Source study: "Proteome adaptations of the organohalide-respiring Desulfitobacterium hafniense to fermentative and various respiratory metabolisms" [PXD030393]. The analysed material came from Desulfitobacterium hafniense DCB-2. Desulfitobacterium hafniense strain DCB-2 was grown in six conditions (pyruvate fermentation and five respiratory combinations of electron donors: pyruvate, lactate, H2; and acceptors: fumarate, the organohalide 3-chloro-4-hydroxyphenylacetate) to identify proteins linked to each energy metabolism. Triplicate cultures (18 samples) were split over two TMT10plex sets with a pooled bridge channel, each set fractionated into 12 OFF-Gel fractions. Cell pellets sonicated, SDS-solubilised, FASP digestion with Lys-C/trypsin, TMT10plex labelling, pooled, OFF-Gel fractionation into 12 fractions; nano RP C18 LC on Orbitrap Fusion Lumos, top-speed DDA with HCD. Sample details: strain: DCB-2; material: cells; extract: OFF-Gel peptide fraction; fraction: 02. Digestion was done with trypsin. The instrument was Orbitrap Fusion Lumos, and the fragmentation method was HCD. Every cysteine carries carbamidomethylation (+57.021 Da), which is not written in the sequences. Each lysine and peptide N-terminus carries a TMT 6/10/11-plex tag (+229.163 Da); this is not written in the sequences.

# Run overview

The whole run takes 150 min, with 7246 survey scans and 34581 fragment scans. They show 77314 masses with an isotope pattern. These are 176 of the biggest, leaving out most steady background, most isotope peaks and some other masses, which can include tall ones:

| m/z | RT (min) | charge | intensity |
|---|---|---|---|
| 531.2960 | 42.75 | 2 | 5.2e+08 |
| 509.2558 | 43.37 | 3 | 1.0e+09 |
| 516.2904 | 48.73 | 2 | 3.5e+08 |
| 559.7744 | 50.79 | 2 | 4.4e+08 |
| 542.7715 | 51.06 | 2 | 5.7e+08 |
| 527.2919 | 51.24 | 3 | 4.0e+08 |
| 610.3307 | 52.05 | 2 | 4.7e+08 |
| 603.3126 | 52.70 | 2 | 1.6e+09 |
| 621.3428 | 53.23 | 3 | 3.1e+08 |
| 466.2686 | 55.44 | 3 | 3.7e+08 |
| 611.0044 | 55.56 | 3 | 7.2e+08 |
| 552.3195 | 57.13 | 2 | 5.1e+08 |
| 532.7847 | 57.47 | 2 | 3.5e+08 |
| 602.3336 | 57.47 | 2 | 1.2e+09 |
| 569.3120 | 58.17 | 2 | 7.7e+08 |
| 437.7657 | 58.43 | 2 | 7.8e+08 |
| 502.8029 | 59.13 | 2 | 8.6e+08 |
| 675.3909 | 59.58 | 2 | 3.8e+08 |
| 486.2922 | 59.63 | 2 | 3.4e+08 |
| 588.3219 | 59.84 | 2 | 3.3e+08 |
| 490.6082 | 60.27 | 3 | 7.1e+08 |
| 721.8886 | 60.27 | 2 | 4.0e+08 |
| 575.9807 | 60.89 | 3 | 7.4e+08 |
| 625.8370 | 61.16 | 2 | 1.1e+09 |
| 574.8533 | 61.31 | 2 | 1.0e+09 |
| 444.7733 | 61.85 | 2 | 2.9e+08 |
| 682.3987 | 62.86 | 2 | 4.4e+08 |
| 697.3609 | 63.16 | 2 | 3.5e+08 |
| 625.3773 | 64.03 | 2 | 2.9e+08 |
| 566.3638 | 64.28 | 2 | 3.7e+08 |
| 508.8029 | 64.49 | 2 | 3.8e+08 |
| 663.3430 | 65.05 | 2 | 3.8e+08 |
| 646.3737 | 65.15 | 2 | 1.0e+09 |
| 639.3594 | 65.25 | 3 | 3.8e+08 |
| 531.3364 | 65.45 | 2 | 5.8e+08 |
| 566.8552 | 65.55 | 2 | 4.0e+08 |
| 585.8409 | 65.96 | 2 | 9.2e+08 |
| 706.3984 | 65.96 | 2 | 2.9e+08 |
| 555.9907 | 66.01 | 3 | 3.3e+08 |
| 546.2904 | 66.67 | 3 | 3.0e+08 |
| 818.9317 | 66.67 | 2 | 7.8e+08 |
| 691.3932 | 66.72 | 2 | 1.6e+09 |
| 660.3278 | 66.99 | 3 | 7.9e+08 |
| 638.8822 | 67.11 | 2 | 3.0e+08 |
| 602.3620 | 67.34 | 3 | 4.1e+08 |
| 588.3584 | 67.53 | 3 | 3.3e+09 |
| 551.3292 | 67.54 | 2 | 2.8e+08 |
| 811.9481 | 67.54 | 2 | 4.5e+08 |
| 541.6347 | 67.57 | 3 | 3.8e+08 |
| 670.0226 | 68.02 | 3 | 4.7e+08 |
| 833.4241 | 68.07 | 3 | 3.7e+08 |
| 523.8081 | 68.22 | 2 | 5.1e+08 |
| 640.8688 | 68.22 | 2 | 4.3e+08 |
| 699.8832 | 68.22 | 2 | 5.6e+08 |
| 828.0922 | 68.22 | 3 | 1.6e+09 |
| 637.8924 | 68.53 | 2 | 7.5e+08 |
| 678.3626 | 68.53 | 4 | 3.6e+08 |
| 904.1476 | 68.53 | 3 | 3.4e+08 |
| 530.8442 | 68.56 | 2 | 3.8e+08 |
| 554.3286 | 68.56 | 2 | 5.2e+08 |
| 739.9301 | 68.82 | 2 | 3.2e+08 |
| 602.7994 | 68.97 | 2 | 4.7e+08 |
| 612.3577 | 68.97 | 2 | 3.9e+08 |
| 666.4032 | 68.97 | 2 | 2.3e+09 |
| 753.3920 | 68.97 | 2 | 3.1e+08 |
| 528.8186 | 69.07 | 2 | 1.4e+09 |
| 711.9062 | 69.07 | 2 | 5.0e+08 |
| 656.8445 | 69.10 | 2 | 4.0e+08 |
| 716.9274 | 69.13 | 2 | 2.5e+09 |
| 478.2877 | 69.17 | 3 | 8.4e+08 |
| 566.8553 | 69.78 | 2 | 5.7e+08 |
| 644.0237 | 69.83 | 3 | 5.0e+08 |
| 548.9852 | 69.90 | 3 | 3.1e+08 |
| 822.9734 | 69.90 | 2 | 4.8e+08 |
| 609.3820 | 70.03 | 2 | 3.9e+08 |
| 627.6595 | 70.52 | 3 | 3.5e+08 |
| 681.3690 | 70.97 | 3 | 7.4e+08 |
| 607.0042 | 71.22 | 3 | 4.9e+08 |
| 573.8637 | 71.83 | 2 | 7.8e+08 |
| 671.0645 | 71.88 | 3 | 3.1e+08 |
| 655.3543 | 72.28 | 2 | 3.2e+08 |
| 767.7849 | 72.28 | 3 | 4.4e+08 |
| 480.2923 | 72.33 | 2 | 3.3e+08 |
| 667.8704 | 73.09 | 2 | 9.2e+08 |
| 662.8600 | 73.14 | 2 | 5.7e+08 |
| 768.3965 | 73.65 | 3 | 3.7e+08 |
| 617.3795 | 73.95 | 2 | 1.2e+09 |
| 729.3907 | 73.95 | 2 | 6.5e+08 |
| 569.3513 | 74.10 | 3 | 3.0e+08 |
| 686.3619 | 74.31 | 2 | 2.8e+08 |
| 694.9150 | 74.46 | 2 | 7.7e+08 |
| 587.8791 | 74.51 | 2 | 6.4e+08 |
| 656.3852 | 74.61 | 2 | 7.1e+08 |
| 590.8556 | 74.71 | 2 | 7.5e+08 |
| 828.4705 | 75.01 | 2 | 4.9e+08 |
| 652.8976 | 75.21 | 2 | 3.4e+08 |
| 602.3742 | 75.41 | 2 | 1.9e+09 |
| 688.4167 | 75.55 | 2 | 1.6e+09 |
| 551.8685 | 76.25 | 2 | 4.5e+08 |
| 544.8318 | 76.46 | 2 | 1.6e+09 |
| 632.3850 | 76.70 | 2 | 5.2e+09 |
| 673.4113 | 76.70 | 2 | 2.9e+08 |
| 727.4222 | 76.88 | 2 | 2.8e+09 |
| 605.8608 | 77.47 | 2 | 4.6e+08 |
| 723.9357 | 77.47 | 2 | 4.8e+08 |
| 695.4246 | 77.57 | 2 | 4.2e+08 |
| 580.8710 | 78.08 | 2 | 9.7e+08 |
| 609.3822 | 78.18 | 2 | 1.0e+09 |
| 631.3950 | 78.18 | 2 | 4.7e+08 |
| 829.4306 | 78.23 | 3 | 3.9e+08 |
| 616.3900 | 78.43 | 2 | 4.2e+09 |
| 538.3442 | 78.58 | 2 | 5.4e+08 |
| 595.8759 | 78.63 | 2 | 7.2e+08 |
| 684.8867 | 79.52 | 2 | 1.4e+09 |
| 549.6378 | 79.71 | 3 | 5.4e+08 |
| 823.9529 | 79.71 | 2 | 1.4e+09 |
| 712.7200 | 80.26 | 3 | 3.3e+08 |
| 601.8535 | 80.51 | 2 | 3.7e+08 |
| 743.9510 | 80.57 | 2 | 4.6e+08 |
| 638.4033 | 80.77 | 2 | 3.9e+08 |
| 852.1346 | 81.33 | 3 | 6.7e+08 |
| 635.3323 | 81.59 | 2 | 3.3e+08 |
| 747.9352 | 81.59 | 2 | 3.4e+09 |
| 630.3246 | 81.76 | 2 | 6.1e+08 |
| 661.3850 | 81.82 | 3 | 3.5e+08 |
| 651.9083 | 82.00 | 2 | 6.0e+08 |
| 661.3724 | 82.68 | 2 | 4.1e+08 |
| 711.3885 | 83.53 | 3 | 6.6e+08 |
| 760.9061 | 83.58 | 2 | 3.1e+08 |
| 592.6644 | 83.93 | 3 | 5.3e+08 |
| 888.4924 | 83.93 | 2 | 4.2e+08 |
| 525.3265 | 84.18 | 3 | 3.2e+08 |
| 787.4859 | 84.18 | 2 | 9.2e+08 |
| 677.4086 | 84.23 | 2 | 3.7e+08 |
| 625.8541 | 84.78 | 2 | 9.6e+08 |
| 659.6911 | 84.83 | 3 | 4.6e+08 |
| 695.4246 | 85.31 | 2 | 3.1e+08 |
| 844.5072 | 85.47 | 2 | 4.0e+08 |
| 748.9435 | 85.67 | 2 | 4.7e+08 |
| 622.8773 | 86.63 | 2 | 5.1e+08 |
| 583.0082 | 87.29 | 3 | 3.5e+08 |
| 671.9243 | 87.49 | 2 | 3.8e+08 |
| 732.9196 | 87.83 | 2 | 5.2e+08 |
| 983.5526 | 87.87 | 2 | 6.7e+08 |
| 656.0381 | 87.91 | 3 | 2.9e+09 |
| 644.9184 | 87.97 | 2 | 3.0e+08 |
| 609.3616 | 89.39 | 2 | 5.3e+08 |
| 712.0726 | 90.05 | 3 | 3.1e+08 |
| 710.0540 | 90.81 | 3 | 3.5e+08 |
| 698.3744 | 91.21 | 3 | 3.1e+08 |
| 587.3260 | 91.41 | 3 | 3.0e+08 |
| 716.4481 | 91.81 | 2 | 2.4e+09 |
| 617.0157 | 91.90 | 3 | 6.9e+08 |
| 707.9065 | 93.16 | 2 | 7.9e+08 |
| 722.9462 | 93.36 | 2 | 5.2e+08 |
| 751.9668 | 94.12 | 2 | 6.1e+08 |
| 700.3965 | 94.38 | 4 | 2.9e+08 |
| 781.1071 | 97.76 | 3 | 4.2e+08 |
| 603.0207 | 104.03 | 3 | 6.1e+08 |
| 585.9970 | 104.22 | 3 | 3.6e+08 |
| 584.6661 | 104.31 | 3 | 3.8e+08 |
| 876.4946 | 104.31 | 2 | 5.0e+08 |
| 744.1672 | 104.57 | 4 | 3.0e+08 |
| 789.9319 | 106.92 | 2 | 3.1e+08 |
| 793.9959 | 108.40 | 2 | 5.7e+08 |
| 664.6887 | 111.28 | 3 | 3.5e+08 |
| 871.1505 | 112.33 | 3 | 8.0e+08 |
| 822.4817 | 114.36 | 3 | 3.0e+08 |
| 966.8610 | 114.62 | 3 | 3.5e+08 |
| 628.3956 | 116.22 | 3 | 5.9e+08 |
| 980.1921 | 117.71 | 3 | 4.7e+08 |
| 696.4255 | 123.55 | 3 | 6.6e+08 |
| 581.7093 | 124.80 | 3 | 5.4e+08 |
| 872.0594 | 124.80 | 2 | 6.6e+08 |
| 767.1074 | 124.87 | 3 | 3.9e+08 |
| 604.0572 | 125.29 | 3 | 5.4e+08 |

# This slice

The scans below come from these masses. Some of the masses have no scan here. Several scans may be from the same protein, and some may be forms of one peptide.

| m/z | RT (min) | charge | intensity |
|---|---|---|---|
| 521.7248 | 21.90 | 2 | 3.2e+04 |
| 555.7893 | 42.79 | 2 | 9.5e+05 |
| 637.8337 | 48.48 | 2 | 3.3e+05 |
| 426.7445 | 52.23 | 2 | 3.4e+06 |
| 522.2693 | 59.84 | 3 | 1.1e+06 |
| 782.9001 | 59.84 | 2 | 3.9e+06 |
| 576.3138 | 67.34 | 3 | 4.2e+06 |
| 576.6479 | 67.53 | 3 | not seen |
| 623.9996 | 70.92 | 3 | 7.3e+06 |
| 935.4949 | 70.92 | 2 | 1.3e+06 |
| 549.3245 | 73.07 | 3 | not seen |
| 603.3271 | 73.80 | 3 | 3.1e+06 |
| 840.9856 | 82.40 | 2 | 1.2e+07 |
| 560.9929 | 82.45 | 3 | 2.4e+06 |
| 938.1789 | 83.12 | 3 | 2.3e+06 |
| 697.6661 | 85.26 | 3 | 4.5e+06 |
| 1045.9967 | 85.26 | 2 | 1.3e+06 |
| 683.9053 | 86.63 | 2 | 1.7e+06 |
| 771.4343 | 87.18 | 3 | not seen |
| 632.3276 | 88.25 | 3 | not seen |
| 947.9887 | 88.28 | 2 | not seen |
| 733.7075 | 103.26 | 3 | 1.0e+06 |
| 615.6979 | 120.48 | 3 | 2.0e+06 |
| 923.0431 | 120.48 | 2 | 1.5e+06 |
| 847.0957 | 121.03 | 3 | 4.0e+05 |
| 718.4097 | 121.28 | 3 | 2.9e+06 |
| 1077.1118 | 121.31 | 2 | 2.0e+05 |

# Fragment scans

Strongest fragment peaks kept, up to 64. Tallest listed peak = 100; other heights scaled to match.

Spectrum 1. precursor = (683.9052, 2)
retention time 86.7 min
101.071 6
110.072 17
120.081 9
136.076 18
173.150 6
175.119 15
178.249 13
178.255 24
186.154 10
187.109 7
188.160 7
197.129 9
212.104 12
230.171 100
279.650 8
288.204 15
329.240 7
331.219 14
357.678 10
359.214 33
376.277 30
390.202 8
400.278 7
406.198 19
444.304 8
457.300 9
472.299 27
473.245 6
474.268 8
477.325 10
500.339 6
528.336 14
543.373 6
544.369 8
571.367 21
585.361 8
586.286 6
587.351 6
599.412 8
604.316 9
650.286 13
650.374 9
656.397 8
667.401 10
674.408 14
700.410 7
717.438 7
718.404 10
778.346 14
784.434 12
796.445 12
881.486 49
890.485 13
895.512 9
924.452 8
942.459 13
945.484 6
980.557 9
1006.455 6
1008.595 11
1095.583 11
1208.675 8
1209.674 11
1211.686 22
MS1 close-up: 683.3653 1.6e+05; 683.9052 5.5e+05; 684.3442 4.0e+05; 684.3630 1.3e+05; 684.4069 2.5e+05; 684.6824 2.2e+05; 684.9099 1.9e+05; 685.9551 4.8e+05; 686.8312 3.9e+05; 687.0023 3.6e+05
Interpreted peaks:
mz,ion
230.17,intact tag
331.22,a1
359.21,b1
376.28,y1
444.30,a2
472.30,b2
477.33,y2
543.37,a3
571.37,b3
650.37,y3-NH3
667.40,y3
700.41,b4
796.45,y4
890.49,b5
895.51,y5
1008.60,y6
Putative IDs:
* ELVEW[+3.9949]TK - 90%
Source protein: Uncharacterized protein (Dhaf_0623, B8FV43)

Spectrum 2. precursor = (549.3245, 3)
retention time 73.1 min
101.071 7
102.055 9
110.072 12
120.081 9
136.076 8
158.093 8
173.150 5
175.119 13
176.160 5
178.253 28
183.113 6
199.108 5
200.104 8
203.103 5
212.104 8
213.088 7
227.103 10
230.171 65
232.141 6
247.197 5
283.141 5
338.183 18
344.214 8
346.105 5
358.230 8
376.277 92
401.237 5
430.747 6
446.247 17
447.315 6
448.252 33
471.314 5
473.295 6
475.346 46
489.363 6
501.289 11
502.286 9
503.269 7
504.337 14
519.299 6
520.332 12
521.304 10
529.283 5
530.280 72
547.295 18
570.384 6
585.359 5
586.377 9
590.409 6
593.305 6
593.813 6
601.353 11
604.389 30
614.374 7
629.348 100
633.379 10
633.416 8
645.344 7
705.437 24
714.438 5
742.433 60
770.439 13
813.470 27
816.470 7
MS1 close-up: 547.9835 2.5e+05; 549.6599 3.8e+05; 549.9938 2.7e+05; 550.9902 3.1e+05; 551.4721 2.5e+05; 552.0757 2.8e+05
Interpreted peaks:
mz,ion
101.07,Q immonium
102.06,E immonium
200.10,int. AQ
230.17,intact tag
344.21,b1
376.28,y1
401.24,b2
475.35,y2
502.29,a3
530.28,b3
586.38,y3-H2O
601.35,a4
604.39,y3
629.35,b4
705.44,y4
714.44,a5
742.43,b5
813.47,b6
816.47,y5-NH3
Putative IDs:
* NGEVLAQTEVK - 99%
Source protein: Peptidoglycan glycosyltransferase (Dhaf_3845, B8FS73)

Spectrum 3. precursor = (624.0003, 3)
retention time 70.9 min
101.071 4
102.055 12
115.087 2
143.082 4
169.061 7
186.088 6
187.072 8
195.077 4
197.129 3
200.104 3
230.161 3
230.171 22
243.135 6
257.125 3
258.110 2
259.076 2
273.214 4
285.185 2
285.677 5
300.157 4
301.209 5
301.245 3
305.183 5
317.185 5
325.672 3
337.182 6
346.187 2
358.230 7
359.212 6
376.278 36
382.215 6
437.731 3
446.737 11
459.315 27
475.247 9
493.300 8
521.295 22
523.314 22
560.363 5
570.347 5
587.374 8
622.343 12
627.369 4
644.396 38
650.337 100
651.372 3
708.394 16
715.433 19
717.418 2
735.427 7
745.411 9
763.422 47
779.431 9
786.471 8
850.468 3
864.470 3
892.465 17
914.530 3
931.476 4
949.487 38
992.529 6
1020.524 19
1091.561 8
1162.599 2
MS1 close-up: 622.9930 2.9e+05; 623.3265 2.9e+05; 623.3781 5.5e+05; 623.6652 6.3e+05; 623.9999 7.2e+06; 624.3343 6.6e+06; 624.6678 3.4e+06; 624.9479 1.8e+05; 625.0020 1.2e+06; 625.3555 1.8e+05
Interpreted peaks:
mz,ion
101.07,Q immonium
102.06,E immonium
115.09,int. AA-CO
143.08,int. AA
169.06,int. EG-H2O
186.09,int. GQ
187.07,int. EG
200.10,int. GAA
230.17,intact tag
243.14,int. EI
257.13,int. AGQ
258.11,int. EGA
273.21,a1
300.16,int. IEG
301.21,b1
346.19,y4-NH3++
358.23,b2
376.28,y1
459.32,y2-CH4SO
493.30,a3
521.30,b3
523.31,y2
587.37,y3-CH4SO
622.34,a4
644.40,y4-CH4SO
650.34,b4
651.37,y3
708.39,y4
715.43,y5-CH4SO
735.43,a5
745.41,b5-H2O
763.42,b5
779.43,y5
786.47,y6-CH4SO
850.47,y6
864.47,a6
892.47,b6
914.53,y8-CH4SO
931.48,b7-H2O
949.49,b7
992.53,a8
1020.52,b8
1091.56,b9
1162.60,b10
Putative IDs:
* AGYEIEGAAAGQM[+15.9949]K - 99%
Source protein: 4Fe-4S ferredoxin iron-sulfur binding domain protein (Dhaf_3791, B8FRP7)

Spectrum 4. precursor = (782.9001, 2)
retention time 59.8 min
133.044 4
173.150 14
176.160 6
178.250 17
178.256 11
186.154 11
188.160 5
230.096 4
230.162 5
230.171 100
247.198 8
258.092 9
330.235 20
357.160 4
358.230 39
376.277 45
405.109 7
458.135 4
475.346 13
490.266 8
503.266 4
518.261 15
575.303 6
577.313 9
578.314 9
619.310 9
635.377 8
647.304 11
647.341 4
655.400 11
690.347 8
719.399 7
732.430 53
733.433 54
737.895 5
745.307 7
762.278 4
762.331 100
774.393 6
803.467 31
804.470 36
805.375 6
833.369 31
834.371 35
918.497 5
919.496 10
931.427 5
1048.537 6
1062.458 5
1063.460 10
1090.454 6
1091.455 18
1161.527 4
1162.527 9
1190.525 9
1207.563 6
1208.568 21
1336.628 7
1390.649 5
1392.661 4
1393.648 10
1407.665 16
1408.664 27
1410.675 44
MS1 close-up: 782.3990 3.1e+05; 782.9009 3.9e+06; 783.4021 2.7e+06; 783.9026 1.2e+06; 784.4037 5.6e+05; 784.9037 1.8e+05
Interpreted peaks:
mz,ion
133.04,C(cam) immonium
230.10,int. PC-CO
230.17,intact tag
258.09,int. PC
330.24,a1
357.16,int. PCV
358.23,b1
376.28,y1
405.11,int. CED
475.35,y2
490.27,a2
518.26,b2
619.31,a3
635.38,y3
647.30,b3
732.43,y4
745.31,b4-NH3
762.33,b4
774.39,precursor-NH3++
803.47,y5
805.38,a5
833.37,b5
918.50,y6
1062.46,a7
1090.45,b7
1207.56,y8
Putative IDs:
* QCEDAPCVK - 99%
Source protein: 4Fe-4S ferredoxin iron-sulfur binding domain protein (Dhaf_3791, B8FRP7)

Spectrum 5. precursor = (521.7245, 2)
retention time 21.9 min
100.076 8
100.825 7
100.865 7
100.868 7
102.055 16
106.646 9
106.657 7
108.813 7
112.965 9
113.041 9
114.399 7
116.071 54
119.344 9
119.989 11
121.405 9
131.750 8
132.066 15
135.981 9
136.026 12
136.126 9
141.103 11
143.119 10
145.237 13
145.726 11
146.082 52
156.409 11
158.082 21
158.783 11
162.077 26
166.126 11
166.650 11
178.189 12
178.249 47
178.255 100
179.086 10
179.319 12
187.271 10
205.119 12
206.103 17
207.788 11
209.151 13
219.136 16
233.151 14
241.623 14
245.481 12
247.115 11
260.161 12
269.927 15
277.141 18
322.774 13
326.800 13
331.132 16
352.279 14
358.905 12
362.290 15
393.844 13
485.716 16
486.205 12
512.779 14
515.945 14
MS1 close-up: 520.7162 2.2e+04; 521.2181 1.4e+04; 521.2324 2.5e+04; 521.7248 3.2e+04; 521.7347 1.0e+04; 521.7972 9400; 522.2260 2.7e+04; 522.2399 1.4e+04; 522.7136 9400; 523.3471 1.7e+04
Interpreted peaks: none
Putative IDs: not identified

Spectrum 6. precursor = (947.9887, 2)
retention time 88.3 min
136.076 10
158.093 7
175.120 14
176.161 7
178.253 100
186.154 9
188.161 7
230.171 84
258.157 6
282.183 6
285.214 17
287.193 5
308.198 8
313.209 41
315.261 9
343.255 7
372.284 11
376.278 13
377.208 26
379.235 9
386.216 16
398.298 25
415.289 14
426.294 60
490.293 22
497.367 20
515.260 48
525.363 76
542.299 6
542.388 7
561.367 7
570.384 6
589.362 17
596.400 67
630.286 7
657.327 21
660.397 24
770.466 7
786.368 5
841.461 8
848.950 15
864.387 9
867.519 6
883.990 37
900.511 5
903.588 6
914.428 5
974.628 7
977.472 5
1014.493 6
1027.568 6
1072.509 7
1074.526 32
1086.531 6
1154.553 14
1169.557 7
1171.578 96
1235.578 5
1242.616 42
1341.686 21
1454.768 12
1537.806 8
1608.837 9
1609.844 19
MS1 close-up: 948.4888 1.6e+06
Interpreted peaks:
mz,ion
136.08,Y immonium
158.09,y1-NH3
175.12,y1
230.17,intact tag
258.16,y2-CH4SO
377.21,b1
386.22,y3-CH4SO
426.29,b2-CH4SO
490.29,b2
515.26,y4-CH4SO
525.36,b3-CH4SO
561.37,a3
589.36,b3
596.40,b4-CH4SO
630.29,y5-CH4SO
660.40,b4
864.39,y7-CH4SO
903.59,b7-CH4SO
974.63,b8-CH4SO
977.47,y8-CH4SO
1074.53,y9-CH4SO
1171.58,y10-CH4SO
1235.58,y10
1242.62,y11-CH4SO
1341.69,y12-CH4SO
1454.77,y13-CH4SO
Putative IDs:
* M[+15.9949]LVAPPLAYDEQM[+15.9949]R - 90%
Source protein: Methylated DNA-protein cysteine methyltransferase (Dhaf_2320, B8FTB7)

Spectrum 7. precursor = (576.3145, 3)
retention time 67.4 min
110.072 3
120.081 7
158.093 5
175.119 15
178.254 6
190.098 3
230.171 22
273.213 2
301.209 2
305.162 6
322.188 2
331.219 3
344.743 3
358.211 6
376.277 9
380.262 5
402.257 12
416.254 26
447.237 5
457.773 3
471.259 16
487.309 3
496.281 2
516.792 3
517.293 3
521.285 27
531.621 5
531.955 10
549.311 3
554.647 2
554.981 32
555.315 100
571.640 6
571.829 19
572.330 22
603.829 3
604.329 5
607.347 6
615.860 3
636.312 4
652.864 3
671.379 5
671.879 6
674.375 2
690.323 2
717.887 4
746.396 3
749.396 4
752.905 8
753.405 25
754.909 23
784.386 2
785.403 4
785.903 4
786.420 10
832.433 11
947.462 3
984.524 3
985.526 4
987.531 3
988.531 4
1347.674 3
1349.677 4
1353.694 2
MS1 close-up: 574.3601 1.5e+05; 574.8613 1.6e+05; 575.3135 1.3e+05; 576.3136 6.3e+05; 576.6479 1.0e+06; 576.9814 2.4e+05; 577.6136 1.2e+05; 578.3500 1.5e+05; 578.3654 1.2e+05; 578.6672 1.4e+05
Interpreted peaks:
mz,ion
120.08,F immonium
158.09,y1-NH3
175.12,y1
230.17,intact tag
305.16,y2-NH3
322.19,y2
331.22,a1
416.25,b3++
521.29,y4
554.98,precursor-CH4SO+++
603.83,b6++
604.33,b6++ isotope
636.31,y5
749.40,y6
832.43,y7-CH4SO
947.46,y8-CH4SO
Putative IDs:
* EKDM[+15.9949]LDAQFR - 99%
Source protein: Signal transduction histidine kinase regulating citrate/malate metabolism (Dhaf_2424, B8FU38)

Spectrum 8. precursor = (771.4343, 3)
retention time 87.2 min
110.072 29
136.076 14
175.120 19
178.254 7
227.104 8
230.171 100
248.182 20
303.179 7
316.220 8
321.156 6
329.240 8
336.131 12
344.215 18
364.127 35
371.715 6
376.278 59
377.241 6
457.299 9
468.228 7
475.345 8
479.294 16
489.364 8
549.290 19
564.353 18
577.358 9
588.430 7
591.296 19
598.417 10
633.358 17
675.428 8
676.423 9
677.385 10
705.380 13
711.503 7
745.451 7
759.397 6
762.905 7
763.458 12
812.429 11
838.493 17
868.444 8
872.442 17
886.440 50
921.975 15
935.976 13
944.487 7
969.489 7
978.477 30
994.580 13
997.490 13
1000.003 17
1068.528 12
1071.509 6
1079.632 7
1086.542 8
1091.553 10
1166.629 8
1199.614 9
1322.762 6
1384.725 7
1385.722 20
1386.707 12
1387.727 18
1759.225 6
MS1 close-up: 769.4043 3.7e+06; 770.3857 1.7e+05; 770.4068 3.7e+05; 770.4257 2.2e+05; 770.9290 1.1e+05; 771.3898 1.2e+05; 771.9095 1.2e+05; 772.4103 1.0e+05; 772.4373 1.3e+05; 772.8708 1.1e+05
Interpreted peaks: none
Putative IDs: no confident match

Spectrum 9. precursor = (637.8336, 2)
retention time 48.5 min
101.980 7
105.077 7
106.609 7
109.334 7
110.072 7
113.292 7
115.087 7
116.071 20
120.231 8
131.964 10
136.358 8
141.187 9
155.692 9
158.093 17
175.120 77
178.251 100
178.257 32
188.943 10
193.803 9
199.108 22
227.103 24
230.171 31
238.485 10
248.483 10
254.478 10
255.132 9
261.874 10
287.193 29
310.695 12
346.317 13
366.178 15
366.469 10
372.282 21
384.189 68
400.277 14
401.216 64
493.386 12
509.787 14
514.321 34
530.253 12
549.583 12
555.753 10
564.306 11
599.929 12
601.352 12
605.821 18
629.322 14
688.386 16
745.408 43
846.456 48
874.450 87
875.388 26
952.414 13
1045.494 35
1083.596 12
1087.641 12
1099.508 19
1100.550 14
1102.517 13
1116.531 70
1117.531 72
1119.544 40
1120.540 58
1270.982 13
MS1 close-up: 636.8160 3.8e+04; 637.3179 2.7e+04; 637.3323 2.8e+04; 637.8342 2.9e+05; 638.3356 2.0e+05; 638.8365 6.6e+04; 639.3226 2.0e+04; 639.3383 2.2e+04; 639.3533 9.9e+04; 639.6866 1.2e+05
Interpreted peaks:
mz,ion
158.09,y1-NH3
175.12,y1
230.17,intact tag
287.19,b1
372.28,a2
384.19,y3-NH3
400.28,b2
401.22,y3
514.32,b3
601.35,b4
629.32,precursor-NH3++
688.39,b5
745.41,b6
846.46,a7
874.45,b7
875.39,y8
1100.55,b9
Putative IDs:
* GINSSGEPER - 99%
Source protein: RNA methyltransferase, TrmA family (Dhaf_1583, B8FPA8)

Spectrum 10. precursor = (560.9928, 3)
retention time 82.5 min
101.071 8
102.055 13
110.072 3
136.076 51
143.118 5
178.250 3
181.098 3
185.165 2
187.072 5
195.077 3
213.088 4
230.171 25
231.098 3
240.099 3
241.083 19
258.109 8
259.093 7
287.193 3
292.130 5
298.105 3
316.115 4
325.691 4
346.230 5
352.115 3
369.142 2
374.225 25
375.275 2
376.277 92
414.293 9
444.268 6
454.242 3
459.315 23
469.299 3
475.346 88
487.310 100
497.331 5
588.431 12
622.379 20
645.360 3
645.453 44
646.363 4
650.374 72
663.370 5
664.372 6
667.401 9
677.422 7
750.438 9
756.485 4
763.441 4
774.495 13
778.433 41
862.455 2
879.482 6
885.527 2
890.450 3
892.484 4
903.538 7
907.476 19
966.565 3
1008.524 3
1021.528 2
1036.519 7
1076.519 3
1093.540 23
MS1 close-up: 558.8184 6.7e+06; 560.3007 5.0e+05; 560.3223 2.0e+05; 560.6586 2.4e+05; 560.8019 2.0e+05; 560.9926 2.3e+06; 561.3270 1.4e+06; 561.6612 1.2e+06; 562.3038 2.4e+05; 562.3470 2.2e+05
Interpreted peaks:
mz,ion
101.07,Q immonium
102.06,E immonium
136.08,Y immonium
187.07,int. EG
230.17,intact tag
231.10,int. EE-CO
240.10,int. QE-H2O
241.08,int. EE-H2O
258.11,int. QE
259.09,int. EE
287.19,b1
292.13,int. YQ
298.11,int. EEG-H2O
316.12,int. EEG
346.23,a2
374.23,b2
376.28,y1
459.32,a3
469.30,b3-H2O
475.35,y2
487.31,b3
588.43,y3
622.38,a4
645.45,y4
650.37,b4
750.44,a5
756.49,y5-H2O
774.50,y5
778.43,b5
879.48,a6
885.53,y6-H2O
890.45,b6-NH3
903.54,y6
907.48,b6
1008.52,a7
1036.52,b7
1076.52,b8-NH3
1093.54,b8
Putative IDs:
* GSLYQEEGLVK - 99%
Source protein: 4Fe-4S ferredoxin iron-sulfur binding domain protein (Dhaf_3791, B8FRP7)

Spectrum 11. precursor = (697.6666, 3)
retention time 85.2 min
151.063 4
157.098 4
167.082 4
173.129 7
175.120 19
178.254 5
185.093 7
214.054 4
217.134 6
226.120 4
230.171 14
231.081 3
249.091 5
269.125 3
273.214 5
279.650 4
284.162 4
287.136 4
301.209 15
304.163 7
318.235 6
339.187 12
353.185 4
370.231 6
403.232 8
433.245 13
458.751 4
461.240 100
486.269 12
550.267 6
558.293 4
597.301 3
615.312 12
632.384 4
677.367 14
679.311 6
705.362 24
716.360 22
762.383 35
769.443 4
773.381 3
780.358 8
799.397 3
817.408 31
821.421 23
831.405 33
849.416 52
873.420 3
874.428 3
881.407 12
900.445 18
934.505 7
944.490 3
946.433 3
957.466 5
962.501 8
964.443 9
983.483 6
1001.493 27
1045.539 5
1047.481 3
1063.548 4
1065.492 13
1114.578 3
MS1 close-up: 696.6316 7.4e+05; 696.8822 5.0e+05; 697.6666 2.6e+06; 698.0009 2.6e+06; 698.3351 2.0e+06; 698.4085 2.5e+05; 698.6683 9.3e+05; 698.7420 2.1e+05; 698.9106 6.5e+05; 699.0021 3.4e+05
Interpreted peaks:
mz,ion
175.12,y1
230.17,intact tag
231.08,int. TM[+15.9949]-H2O
249.09,int. TM[+15.9949]
273.21,a1
287.14,y2-NH3
301.21,b1
304.16,y2
403.23,y3
433.25,a2
461.24,b2
486.27,y4-CH4SO
550.27,y4
558.29,b3
615.31,y5-CH4SO
677.37,a4
679.31,y5
705.36,b4
716.36,y6-CH4SO
762.38,b5
780.36,y6
817.41,y7-CH4SO
821.42,a6
831.41,b6-H2O
849.42,b6
881.41,y7
934.51,a7
944.49,b7-H2O
962.50,b7
964.44,y8-CH4SO
1045.54,b8-H2O
1063.55,b8
1065.49,y9-CH4SO
Putative IDs:
* ACPFGSITM[+15.9949]TTEM[+15.9949]VER - 99%
Source protein: 4Fe-4S ferredoxin iron-sulfur binding domain protein (Dhaf_3791, B8FRP7)

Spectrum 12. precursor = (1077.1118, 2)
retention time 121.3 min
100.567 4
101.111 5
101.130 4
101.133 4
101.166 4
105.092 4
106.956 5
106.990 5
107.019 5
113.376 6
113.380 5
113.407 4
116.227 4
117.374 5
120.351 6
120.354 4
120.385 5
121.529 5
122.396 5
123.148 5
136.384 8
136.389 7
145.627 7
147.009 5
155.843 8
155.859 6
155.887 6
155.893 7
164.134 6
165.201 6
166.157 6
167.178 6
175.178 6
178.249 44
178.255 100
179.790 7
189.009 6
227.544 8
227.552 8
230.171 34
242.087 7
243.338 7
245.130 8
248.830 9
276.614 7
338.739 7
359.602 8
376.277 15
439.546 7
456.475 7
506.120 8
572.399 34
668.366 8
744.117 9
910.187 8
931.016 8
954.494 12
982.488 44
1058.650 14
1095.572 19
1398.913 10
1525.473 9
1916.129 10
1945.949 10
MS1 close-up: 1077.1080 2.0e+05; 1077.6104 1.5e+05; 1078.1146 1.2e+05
Interpreted peaks:
mz,ion
230.17,intact tag
376.28,y1
572.40,y3
668.37,b4
954.49,a7
982.49,b7
1058.65,y7
1095.57,b8
Putative IDs:
* SFGFGQEIPFELPVK - 90%
Source protein: Peptidoglycan glycosyltransferase (Dhaf_3845, B8FS73)

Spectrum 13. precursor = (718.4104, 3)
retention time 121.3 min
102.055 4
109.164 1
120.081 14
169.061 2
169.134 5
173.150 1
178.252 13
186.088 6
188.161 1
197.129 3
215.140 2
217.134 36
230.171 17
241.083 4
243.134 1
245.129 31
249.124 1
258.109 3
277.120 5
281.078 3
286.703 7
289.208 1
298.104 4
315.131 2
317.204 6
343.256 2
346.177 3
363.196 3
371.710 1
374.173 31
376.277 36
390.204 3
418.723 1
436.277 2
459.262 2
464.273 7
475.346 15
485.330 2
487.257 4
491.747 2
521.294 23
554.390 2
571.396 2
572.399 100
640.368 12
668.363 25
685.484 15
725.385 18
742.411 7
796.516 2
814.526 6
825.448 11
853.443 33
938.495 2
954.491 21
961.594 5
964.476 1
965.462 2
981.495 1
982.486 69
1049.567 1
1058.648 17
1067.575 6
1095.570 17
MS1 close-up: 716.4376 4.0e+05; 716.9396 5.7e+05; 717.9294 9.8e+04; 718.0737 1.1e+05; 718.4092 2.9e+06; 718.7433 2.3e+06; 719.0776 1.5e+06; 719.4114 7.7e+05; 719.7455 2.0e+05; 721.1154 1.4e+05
The same neutral mass as scan 12, at another charge and at about the same time. Recurring here: that scan's b4, b7, b8, y1, y3 and y7.
Interpreted peaks:
mz,ion
102.06,E immonium
120.08,F immonium
169.13,int. PV-CO
186.09,int. GQ
197.13,int. PV
215.14,int. EI-CO
217.13,int. PF-CO
230.17,intact tag
243.13,int. EI
245.13,int. PF
249.12,int. FE-CO
258.11,int. QE
277.12,int. FE
286.70,y3++
289.21,a1
315.13,int. GQE
317.20,b1
374.17,int. PFE
376.28,y1
390.20,int. FEL
436.28,a2
464.27,b2
475.35,y2
487.26,int. EIPF
521.29,b3
554.39,y3-H2O
572.40,y3
640.37,a4
668.36,b4
685.48,y4
725.39,b5
796.52,y5-H2O
814.53,y5
825.45,a6
853.44,b6
954.49,a7
961.59,y6
964.48,b7-H2O
965.46,b7-NH3
982.49,b7
1058.65,y7
1067.58,a8
1095.57,b8
Putative IDs:
* SFGFGQEIPFELPVK - 99%
Source protein: Peptidoglycan glycosyltransferase (Dhaf_3845, B8FS73)

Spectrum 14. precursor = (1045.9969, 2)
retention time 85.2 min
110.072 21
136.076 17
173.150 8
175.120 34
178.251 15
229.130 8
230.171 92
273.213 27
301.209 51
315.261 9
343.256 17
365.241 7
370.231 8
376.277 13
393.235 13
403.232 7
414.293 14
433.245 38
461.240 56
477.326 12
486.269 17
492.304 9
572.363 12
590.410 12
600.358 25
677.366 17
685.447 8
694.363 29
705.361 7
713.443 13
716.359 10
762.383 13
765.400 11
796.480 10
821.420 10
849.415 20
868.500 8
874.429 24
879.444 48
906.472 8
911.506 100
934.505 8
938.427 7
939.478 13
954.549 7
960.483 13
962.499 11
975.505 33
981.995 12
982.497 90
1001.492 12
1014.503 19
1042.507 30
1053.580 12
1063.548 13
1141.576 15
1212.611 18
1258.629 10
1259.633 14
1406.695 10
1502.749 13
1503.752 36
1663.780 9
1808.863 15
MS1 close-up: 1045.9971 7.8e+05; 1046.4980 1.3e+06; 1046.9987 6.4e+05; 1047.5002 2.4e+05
Same neutral mass as scan 11, at another charge and at about the same time. Shared peaks include scan 11's b2, b4, b5, b6, b7, b8, y1 and y3.
Interpreted peaks:
mz,ion
175.12,y1
230.17,intact tag
273.21,a1
301.21,b1
403.23,y3
433.25,a2
461.24,b2
486.27,y4-CH4SO
677.37,a4
705.36,b4
716.36,y6-CH4SO
762.38,b5
821.42,a6
849.42,b6
934.51,a7
962.50,b7
1063.55,b8
Putative IDs:
* ACPFGSITM[+15.9949]TTEM[+15.9949]VER - 99%
Source protein: 4Fe-4S ferredoxin iron-sulfur binding domain protein (Dhaf_3791, B8FRP7)

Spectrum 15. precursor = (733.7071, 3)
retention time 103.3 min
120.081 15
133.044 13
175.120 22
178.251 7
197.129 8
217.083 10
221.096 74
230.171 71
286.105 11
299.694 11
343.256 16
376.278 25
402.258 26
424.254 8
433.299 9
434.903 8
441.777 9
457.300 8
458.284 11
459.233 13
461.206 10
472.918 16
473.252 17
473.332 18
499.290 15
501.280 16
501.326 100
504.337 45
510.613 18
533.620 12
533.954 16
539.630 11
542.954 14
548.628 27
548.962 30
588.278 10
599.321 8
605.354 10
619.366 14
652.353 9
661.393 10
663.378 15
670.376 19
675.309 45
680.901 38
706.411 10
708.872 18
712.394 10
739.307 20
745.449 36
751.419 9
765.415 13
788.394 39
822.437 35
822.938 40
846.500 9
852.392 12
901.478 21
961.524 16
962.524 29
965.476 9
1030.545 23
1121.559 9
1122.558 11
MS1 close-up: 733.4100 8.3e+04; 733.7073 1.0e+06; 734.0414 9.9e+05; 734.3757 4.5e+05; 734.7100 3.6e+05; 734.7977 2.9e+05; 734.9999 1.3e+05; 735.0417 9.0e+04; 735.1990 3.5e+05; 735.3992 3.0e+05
Interpreted peaks:
mz,ion
120.08,F immonium
133.04,C(cam) immonium
175.12,y1
230.17,intact tag
402.26,b2
459.23,y4-CH4SO
461.21,int. PFTD
473.33,a3
501.33,b3
588.28,y5-CH4SO
675.31,y6-CH4SO
739.31,y6
745.45,b5
788.39,y7-CH4SO
846.50,b6
852.39,y7
901.48,y8-CH4SO
961.52,b7
965.48,y8
1121.56,b8
1122.56,b8 isotope
Putative IDs:
* ATVPFTDCLLISESM[+15.9949]NR - 99%
Source protein: RNA methyltransferase, TrmA family (Dhaf_1583, B8FPA8)

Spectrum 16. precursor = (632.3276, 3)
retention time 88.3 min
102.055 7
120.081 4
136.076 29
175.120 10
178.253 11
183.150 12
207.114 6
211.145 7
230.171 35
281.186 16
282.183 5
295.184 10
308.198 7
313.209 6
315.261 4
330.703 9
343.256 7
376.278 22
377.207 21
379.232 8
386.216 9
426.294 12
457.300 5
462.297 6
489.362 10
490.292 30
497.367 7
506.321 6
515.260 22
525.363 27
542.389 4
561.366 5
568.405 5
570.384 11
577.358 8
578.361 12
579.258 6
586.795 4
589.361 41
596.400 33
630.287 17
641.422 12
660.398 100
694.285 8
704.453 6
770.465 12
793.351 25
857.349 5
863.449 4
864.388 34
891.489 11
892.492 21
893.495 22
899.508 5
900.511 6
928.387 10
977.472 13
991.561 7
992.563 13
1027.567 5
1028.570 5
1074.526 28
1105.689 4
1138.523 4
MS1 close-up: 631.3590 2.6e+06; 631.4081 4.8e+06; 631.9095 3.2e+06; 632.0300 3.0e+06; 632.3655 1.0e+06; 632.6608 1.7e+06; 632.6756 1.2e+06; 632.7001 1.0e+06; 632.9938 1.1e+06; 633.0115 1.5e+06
Same neutral mass as scan 6, in a different charge state and at about the same time. Shared peaks include scan 6's b1, b2, b3, b4 and y1.
Interpreted peaks:
mz,ion
102.06,E immonium
136.08,Y immonium
175.12,y1
230.17,intact tag
282.18,int. PLA
308.20,int. PPL
377.21,b1
386.22,y3-CH4SO
426.29,b2-CH4SO
462.30,a2
490.29,b2
515.26,y4-CH4SO
525.36,b3-CH4SO
561.37,a3
579.26,y4
589.36,b3
596.40,b4-CH4SO
630.29,y5-CH4SO
660.40,b4
694.29,y5
793.35,y6-CH4SO
857.35,y6
864.39,y7-CH4SO
928.39,y7
977.47,y8-CH4SO
1074.53,y9-CH4SO
1138.52,y9
Putative IDs:
* M[+15.9949]LVAPPLAYDEQM[+15.9949]R - 99%
Source protein: Methylated DNA-protein cysteine methyltransferase (Dhaf_2320, B8FTB7)

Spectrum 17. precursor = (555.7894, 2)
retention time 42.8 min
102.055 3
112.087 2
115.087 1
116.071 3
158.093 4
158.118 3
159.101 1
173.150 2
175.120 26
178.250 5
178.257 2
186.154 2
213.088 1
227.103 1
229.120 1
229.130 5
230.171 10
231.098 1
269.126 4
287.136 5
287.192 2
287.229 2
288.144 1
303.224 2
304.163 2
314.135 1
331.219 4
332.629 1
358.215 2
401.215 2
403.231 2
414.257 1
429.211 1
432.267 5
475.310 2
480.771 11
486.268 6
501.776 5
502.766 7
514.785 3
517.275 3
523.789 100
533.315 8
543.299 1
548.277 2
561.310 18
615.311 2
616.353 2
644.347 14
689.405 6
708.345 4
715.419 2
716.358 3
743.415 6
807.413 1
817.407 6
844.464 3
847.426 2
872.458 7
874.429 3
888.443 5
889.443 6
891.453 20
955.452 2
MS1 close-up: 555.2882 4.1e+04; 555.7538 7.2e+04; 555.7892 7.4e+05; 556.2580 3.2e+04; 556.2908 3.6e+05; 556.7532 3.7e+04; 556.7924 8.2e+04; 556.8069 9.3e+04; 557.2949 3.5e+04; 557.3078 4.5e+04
Against scan 11, the neutral mass is about 980.41 Da lighter. Shared peaks include that scan's y1, y2 and y3.
Interpreted peaks:
mz,ion
102.06,E immonium
112.09,R-NH3 immonium
158.09,y1-NH3
175.12,y1
230.17,intact tag
287.14,y2-NH3
303.22,a1
304.16,y2
331.22,b1
403.23,y3
414.26,b2-H2O
432.27,b2
486.27,y4-CH4SO
523.79,precursor-CH4SO++
533.32,a3
543.30,b3-H2O
561.31,b3
615.31,y5-CH4SO
644.35,b4-CH4SO
708.35,b4
716.36,y6-CH4SO
743.42,b5-CH4SO
807.41,b5
872.46,b6-CH4SO
Putative IDs:
* TTEM[+15.9949]VER - 99%
Source protein: 4Fe-4S ferredoxin iron-sulfur binding domain protein (Dhaf_3791, B8FRP7)

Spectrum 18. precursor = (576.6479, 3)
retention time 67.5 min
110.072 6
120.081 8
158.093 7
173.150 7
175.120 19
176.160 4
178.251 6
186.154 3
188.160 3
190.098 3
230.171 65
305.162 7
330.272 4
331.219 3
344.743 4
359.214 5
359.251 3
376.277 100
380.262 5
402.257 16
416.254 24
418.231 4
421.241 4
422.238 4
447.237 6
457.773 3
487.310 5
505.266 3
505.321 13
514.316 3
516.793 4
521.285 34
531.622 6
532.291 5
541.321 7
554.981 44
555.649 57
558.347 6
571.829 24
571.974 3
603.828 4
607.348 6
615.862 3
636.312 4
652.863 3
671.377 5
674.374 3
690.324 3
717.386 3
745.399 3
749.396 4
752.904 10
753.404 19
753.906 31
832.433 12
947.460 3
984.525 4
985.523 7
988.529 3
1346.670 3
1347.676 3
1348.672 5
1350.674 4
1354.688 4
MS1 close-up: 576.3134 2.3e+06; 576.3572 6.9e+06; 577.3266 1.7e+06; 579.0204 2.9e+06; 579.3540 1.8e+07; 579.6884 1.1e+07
Interpreted peaks:
mz,ion
120.08,F immonium
158.09,y1-NH3
175.12,y1
230.17,intact tag
305.16,y2-NH3
331.22,a1
359.21,b1
416.25,b3++
521.29,y4
554.98,precursor-CH4SO+++
603.83,b6++
636.31,y5
749.40,y6
832.43,y7-CH4SO
947.46,y8-CH4SO
Putative IDs:
* EKDM[+15.9949]LDAQFR selected as M+1 - 99%
Source protein: Signal transduction histidine kinase regulating citrate/malate metabolism (Dhaf_2424, B8FU38)

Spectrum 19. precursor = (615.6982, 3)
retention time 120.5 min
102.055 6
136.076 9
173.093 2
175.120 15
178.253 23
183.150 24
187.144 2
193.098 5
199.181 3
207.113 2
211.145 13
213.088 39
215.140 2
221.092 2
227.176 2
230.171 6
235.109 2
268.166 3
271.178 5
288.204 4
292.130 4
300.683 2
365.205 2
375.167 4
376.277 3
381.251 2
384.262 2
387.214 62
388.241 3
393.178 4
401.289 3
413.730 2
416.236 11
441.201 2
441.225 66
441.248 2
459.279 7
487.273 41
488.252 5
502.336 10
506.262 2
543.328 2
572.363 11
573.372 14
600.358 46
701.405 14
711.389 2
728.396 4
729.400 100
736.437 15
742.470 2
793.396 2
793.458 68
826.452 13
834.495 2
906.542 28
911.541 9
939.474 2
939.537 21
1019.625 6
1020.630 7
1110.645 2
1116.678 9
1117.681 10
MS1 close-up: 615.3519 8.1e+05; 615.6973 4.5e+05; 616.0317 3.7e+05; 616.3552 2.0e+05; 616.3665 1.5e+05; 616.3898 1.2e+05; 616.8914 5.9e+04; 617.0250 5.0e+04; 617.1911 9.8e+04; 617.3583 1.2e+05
Interpreted peaks:
mz,ion
102.06,E immonium
136.08,Y immonium
173.09,int. AT
175.12,y1
183.15,int. PL-CO
187.14,int. TL-CO
193.10,int. GY-CO
199.18,int. LI-CO
207.11,int. YA-CO
211.15,int. PL
215.14,int. TL
221.09,int. GY
227.18,int. LI
230.17,intact tag
235.11,int. YA
271.18,y2-NH3
288.20,y2
292.13,int. GYA
381.25,int. PLIG
384.26,y3-NH3
388.24,a2
393.18,int. GYAT
401.29,y3
416.24,b2
459.28,a3
487.27,b3
502.34,y4
572.36,a4
573.37,y5
600.36,b4
701.41,a5
711.39,b5-H2O
729.40,b5
736.44,y6
793.46,y7
826.45,b6
906.54,y8
911.54,a7
939.54,b7
1019.63,y9
1020.63,y9 isotope
1116.68,y10
1117.68,y10 isotope
Putative IDs:
* GEALEPLIGYATLLR - 99%
Source protein: Peptidoglycan glycosyltransferase (Dhaf_3845, B8FS73)

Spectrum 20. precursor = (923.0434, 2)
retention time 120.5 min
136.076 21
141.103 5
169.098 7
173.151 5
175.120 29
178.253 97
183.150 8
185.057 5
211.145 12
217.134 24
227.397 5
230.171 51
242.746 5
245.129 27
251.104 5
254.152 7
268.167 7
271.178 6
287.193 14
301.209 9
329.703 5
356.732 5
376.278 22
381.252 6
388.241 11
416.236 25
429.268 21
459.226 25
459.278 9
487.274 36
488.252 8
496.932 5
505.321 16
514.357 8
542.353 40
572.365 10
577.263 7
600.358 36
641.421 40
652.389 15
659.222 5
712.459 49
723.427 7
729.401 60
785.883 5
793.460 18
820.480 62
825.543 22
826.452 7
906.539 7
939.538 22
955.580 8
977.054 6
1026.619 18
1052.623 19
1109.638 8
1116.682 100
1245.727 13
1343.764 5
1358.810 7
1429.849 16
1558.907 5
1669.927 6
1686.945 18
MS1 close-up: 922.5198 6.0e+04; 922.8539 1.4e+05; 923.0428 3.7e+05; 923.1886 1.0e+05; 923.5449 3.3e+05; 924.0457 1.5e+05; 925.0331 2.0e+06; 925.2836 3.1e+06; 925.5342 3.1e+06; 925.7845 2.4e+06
The same neutral mass as scan 19, at another charge and at about the same time. Shared peaks include that scan's b4, b5, b6, b7, y1, y7, y8 and y10.
Interpreted peaks:
mz,ion
136.08,Y immonium
175.12,y1
230.17,intact tag
271.18,y2-NH3
287.19,b1
381.25,int. PLIG
388.24,a2
416.24,b2
459.28,a3
487.27,b3
572.37,a4
600.36,b4
729.40,b5
793.46,y7
826.45,b6
906.54,y8
939.54,b7
1052.62,b8
1109.64,b9
1116.68,y10
1245.73,y11
1358.81,y12
1429.85,y13
Putative IDs:
* GEALEPLIGYATLLR - 99%
Source protein: Peptidoglycan glycosyltransferase (Dhaf_3845, B8FS73)

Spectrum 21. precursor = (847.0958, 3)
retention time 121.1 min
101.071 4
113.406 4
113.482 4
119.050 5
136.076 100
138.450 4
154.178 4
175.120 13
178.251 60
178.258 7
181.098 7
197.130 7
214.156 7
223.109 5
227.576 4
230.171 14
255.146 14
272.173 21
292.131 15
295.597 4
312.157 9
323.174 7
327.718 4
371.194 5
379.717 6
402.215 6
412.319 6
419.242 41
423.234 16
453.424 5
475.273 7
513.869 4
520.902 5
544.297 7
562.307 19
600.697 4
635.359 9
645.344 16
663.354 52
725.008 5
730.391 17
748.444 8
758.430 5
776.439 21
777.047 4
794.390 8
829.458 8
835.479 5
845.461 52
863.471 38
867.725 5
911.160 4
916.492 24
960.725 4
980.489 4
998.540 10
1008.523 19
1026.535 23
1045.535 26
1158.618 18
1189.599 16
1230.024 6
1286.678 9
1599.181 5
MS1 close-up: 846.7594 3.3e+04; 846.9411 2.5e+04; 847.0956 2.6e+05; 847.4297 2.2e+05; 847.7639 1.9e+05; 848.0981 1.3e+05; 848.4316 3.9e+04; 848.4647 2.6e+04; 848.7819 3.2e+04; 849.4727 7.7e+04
Interpreted peaks:
mz,ion
101.07,Q immonium
136.08,Y immonium
175.12,y1
230.17,intact tag
255.15,y2-NH3
272.17,y2
292.13,int. YQ
371.19,int. QLE
402.22,y3-NH3
419.24,y3
475.27,b3
544.30,b4-H2O
562.31,b4
635.36,a5
645.34,b5-H2O
663.35,b5
730.39,y6-CH4SO
748.44,a6
758.43,b6-H2O
776.44,b6
794.39,y6
829.46,y7-CH4SO
835.48,a7
845.46,b7-H2O
863.47,b7
916.49,y8-CH4SO
980.49,y8
998.54,a8
1008.52,b8-H2O
1026.54,b8
1045.54,y9-CH4SO
1158.62,y10-CH4SO
1189.60,b9
1286.68,y11-CH4SO
Putative IDs:
* SGTSTISYYQLESVLM[+15.9949]DFPR - 99%
Source protein: Acyl-coenzyme A synthetase/AMP-(Fatty) acid ligase-like protein (Dhaf_0803, B8FWY0)

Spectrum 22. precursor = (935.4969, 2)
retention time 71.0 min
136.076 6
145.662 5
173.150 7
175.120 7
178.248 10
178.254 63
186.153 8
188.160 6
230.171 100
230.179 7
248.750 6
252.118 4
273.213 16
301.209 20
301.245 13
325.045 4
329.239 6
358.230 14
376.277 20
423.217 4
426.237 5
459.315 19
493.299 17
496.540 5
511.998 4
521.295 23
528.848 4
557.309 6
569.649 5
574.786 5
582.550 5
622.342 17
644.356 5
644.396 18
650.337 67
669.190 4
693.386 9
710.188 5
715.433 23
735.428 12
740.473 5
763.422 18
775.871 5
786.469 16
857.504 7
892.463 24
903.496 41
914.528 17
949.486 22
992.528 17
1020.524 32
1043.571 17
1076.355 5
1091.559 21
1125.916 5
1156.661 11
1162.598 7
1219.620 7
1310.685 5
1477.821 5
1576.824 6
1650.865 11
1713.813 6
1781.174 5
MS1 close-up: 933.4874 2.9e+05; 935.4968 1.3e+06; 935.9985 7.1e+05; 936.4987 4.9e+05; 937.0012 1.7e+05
Same neutral mass as scan 3, in a different charge state and at about the same time. The peaks in common include scan 3's b4, b5, b6, b7, b8, b9, b10 and y1.
Interpreted peaks:
mz,ion
136.08,Y immonium
230.17,intact tag
273.21,a1
301.21,b1
358.23,b2
376.28,y1
459.32,y2-CH4SO
493.30,a3
521.30,b3
622.34,a4
644.40,y4-CH4SO
650.34,b4
715.43,y5-CH4SO
735.43,a5
763.42,b5
786.47,y6-CH4SO
857.50,y7-CH4SO
892.46,b6
903.50,precursor-CH4SO++
914.53,y8-CH4SO
949.49,b7
992.53,a8
1020.52,b8
1043.57,y9-CH4SO
1091.56,b9
1156.66,y10-CH4SO
1162.60,b10
1219.62,b11
Putative IDs:
* AGYEIEGAAAGQM[+15.9949]K - 99%
Source protein: 4Fe-4S ferredoxin iron-sulfur binding domain protein (Dhaf_3791, B8FRP7)

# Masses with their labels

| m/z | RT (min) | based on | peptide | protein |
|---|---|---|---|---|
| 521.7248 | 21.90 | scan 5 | unknown | - |
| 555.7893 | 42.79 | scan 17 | TTEM[+15.9949]VER | 4Fe-4S ferredoxin iron-sulfur binding domain protein (B8FRP7) |
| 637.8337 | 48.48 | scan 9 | GINSSGEPER | RNA methyltransferase, TrmA family (B8FPA8) |
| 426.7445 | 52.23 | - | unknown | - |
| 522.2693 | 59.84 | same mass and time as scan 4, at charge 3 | QCEDAPCVK | 4Fe-4S ferredoxin iron-sulfur binding domain protein (B8FRP7) |
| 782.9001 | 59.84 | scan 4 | QCEDAPCVK | 4Fe-4S ferredoxin iron-sulfur binding domain protein (B8FRP7) |
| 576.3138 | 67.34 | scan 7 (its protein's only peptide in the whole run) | EKDM[+15.9949]LDAQFR | Signal transduction histidine kinase regulating citrate/malate metabolism (B8FU38) (rests on one peptide) |
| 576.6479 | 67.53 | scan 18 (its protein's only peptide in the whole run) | EKDM[+15.9949]LDAQFR selected as M+1 | Signal transduction histidine kinase regulating citrate/malate metabolism (B8FU38) (rests on one peptide) |
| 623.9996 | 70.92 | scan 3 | AGYEIEGAAAGQM[+15.9949]K | 4Fe-4S ferredoxin iron-sulfur binding domain protein (B8FRP7) |
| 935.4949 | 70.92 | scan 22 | AGYEIEGAAAGQM[+15.9949]K | 4Fe-4S ferredoxin iron-sulfur binding domain protein (B8FRP7) |
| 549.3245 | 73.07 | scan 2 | NGEVLAQTEVK | Peptidoglycan glycosyltransferase (B8FS73) |
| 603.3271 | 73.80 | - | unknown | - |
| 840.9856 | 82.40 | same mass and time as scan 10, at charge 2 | GSLYQEEGLVK | 4Fe-4S ferredoxin iron-sulfur binding domain protein (B8FRP7) |
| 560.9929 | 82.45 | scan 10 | GSLYQEEGLVK | 4Fe-4S ferredoxin iron-sulfur binding domain protein (B8FRP7) |
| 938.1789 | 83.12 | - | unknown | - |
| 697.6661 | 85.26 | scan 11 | ACPFGSITM[+15.9949]TTEM[+15.9949]VER | 4Fe-4S ferredoxin iron-sulfur binding domain protein (B8FRP7) |
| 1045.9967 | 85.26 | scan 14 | ACPFGSITM[+15.9949]TTEM[+15.9949]VER | 4Fe-4S ferredoxin iron-sulfur binding domain protein (B8FRP7) |
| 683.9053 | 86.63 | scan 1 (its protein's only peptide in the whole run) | ELVEW[+3.9949]TK | Uncharacterized protein (B8FV43) (rests on one peptide) |
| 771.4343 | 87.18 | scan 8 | unknown | - |
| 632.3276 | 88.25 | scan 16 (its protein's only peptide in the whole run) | M[+15.9949]LVAPPLAYDEQM[+15.9949]R | Methylated DNA-protein cysteine methyltransferase (B8FTB7) (rests on one peptide) |
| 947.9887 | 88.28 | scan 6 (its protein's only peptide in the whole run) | M[+15.9949]LVAPPLAYDEQM[+15.9949]R | Methylated DNA-protein cysteine methyltransferase (B8FTB7) (rests on one peptide) |
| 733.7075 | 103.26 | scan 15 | ATVPFTDCLLISESM[+15.9949]NR | RNA methyltransferase, TrmA family (B8FPA8) |
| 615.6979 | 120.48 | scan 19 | GEALEPLIGYATLLR | Peptidoglycan glycosyltransferase (B8FS73) |
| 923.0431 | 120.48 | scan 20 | GEALEPLIGYATLLR | Peptidoglycan glycosyltransferase (B8FS73) |
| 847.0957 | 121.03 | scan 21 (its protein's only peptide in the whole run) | SGTSTISYYQLESVLM[+15.9949]DFPR | Acyl-coenzyme A synthetase/AMP-(Fatty) acid ligase-like protein (B8FWY0) (rests on one peptide) |
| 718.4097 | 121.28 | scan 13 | SFGFGQEIPFELPVK | Peptidoglycan glycosyltransferase (B8FS73) |
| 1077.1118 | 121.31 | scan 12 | SFGFGQEIPFELPVK | Peptidoglycan glycosyltransferase (B8FS73) |

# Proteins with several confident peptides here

- Scans 2, 12, 13, 19 and 20: 3 peptides of Peptidoglycan glycosyltransferase (Dhaf_3845, B8FS73). These scans cover residues 59-69, 80-94 and 283-297 of its 472 residues.
- Scans 3, 4, 10, 11, 14, 17 and 22: 5 peptides of 4Fe-4S ferredoxin iron-sulfur binding domain protein (Dhaf_3791, B8FRP7). These scans cover residues 31-44, 65-73, 78-88 and 103-118 of its 162 residues.
- Scans 9 and 15: 2 peptides of RNA methyltransferase, TrmA family (Dhaf_1583, B8FPA8). These scans cover residues 165-181 and 242-251 of its 446 residues.